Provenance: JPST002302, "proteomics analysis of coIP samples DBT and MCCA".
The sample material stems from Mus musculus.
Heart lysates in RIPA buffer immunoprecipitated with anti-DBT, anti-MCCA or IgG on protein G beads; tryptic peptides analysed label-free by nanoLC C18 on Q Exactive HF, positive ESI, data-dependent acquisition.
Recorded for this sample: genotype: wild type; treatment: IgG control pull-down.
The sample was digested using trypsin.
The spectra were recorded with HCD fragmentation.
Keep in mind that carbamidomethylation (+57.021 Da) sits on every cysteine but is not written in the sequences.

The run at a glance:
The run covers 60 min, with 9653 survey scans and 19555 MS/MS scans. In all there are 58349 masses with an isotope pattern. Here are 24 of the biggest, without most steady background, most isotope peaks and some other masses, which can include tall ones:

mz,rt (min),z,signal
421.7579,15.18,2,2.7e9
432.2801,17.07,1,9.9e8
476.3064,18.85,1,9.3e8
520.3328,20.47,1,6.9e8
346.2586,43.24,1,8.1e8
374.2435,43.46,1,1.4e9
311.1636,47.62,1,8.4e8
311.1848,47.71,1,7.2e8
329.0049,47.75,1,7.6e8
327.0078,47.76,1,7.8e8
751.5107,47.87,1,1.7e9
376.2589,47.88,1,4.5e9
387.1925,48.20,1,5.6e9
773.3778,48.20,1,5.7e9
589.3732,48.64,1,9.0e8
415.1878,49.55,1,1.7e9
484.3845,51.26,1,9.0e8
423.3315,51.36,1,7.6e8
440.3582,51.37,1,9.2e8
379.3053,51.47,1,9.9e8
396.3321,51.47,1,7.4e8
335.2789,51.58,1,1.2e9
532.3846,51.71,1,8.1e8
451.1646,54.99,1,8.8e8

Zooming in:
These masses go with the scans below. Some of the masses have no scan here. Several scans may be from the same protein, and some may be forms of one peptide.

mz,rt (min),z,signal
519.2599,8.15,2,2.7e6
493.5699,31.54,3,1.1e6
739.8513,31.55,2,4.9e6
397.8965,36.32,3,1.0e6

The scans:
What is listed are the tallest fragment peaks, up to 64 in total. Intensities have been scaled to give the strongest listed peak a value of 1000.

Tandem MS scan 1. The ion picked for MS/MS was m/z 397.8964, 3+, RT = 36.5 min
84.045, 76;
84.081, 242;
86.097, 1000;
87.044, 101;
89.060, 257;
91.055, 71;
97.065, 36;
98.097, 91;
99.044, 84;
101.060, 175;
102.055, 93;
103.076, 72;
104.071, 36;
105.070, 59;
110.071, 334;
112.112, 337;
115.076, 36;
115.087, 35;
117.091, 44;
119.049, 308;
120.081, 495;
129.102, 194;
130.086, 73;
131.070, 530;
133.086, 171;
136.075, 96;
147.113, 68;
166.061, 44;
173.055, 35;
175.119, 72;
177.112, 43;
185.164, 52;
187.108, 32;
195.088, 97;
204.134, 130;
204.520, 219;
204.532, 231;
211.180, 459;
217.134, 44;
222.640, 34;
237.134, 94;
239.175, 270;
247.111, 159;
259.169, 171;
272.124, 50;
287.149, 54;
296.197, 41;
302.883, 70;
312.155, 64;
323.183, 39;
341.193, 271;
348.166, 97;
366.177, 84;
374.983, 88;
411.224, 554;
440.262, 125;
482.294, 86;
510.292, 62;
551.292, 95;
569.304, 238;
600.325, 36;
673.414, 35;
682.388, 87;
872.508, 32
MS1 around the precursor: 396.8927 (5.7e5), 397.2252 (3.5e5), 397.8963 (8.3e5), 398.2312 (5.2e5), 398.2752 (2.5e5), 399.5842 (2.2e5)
Possible peptides: {"[Delta:H(2)C(2)]-VLGDVIEVHGK": "highly likely, 90%"}
Source protein: Alpha-crystallin B chain (Cryab, P23927)
Matched peaks:
imm(E-H2O) 84.045
imm(K-NH3) 84.081
imm(L/I) 86.097
a1 98.097
imm(E) 102.055
imm(H) 110.071
y1-H2O 129.102
y1-NH3 130.086
y1 147.113
int(GD) 173.055
y2-NH3 187.108
int(HG) 195.088
y2 204.134
a2 211.180
int(VH) 237.134
b2 239.175
int(GDV) 272.124
b3 296.197
y3-H2O 323.183
y3 341.193
int(EVH-H2O) 348.166
int(EVH) 366.177
b4 411.224
y4 440.262
a5 482.294
b5 510.292
y5-H2O 551.292
y5 569.304
y6 682.388

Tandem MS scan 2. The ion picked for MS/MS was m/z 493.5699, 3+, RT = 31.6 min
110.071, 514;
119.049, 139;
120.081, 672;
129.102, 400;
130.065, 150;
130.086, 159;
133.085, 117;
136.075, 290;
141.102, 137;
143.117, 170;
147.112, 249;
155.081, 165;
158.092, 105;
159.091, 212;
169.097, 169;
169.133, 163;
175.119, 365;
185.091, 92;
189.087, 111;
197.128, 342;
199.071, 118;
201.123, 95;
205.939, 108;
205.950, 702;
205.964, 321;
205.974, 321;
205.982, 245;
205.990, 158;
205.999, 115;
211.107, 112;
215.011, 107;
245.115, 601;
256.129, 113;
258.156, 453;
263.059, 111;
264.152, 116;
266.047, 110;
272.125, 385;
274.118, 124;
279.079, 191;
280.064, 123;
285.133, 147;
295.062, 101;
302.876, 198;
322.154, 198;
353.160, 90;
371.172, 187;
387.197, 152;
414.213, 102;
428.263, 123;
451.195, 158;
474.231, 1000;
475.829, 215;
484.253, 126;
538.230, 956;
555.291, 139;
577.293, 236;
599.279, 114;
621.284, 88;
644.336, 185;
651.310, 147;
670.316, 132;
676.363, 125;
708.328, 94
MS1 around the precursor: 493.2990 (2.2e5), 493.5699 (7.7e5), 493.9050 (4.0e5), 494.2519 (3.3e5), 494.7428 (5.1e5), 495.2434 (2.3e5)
Possible peptides: {"APSWIDTGLSEM[Oxidation]R": "almost certain, 99%"}
Source protein: Alpha-crystallin B chain (Cryab, P23927)
Matched peaks:
a2 141.102
y1-NH3 158.092
imm(W) 159.091
b2 169.097
y1 175.119
b3 256.129
y2-CH4SO 258.156
y2 322.154
int(PSW-H2O) 353.160
int(PSW) 371.172
y3-CH4SO 387.197
y3 451.195
y4-CH4SO 474.231
int(PSWI) 484.253
y4 538.230
b5 555.291
int(PSWID) 599.279
y6-CH4SO 644.336
y5 651.310
b6 670.316
y6 708.328

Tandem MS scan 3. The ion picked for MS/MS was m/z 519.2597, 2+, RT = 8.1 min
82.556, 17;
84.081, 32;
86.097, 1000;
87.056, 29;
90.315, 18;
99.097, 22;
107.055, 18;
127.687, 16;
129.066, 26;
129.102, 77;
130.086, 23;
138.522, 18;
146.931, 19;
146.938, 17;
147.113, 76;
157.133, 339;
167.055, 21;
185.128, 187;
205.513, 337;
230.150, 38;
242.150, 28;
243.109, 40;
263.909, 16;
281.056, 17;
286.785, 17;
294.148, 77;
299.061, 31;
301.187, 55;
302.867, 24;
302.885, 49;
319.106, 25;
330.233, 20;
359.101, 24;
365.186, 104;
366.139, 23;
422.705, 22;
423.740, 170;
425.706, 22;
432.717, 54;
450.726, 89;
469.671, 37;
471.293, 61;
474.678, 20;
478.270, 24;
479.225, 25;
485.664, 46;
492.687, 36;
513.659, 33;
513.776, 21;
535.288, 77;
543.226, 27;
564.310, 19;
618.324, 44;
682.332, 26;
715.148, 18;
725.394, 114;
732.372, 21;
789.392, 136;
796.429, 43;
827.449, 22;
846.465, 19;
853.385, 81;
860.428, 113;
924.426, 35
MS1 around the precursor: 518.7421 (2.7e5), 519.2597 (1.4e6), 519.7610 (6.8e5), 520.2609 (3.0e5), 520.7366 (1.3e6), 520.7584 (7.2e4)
Possible peptides: {"IAGNM[Oxidation]GLAM[Oxidation]K": "almost certain, 99%"}
Source protein: Sterol carrier protein 2 (Scp2, P32020)
Matched peaks:
imm(K-NH3) 84.081
imm(L/I) 86.097
imm(N) 87.056
int(AG) 129.066
y1-H2O 129.102
y1-NH3 130.086
y1 147.113
a2 157.133
b2 185.128
y2-CH4SO 230.150
b3 242.150
int(AGN) 243.109
y2 294.148
y3-CH4SO 301.187
int(GNM[Oxidation]) 319.106
y3 365.186
y5-CH4SO 471.293
y4 478.270
y5 535.288
b6-NH3 543.226
y6-CH4SO 618.324
y6 682.332
y7-CH4SO 732.372
y8-CH4SO 789.392
y8 853.385
y9-CH4SO 860.428
y9 924.426

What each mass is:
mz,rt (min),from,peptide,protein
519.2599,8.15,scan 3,IAGNM[Oxidation]GLAM[Oxidation]K,Scp2
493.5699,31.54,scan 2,APSWIDTGLSEM[Oxidation]R,Cryab
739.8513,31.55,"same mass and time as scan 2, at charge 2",APSWIDTGLSEM[Oxidation]R,Cryab
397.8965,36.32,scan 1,[Delta:H(2)C(2)]-VLGDVIEVHGK,Cryab

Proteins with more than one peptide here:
- Scans 1 and 2: 2 peptides of Alpha-crystallin B chain (Cryab, P23927). These scans cover residues 57-69 and 93-103 of its 175 residues.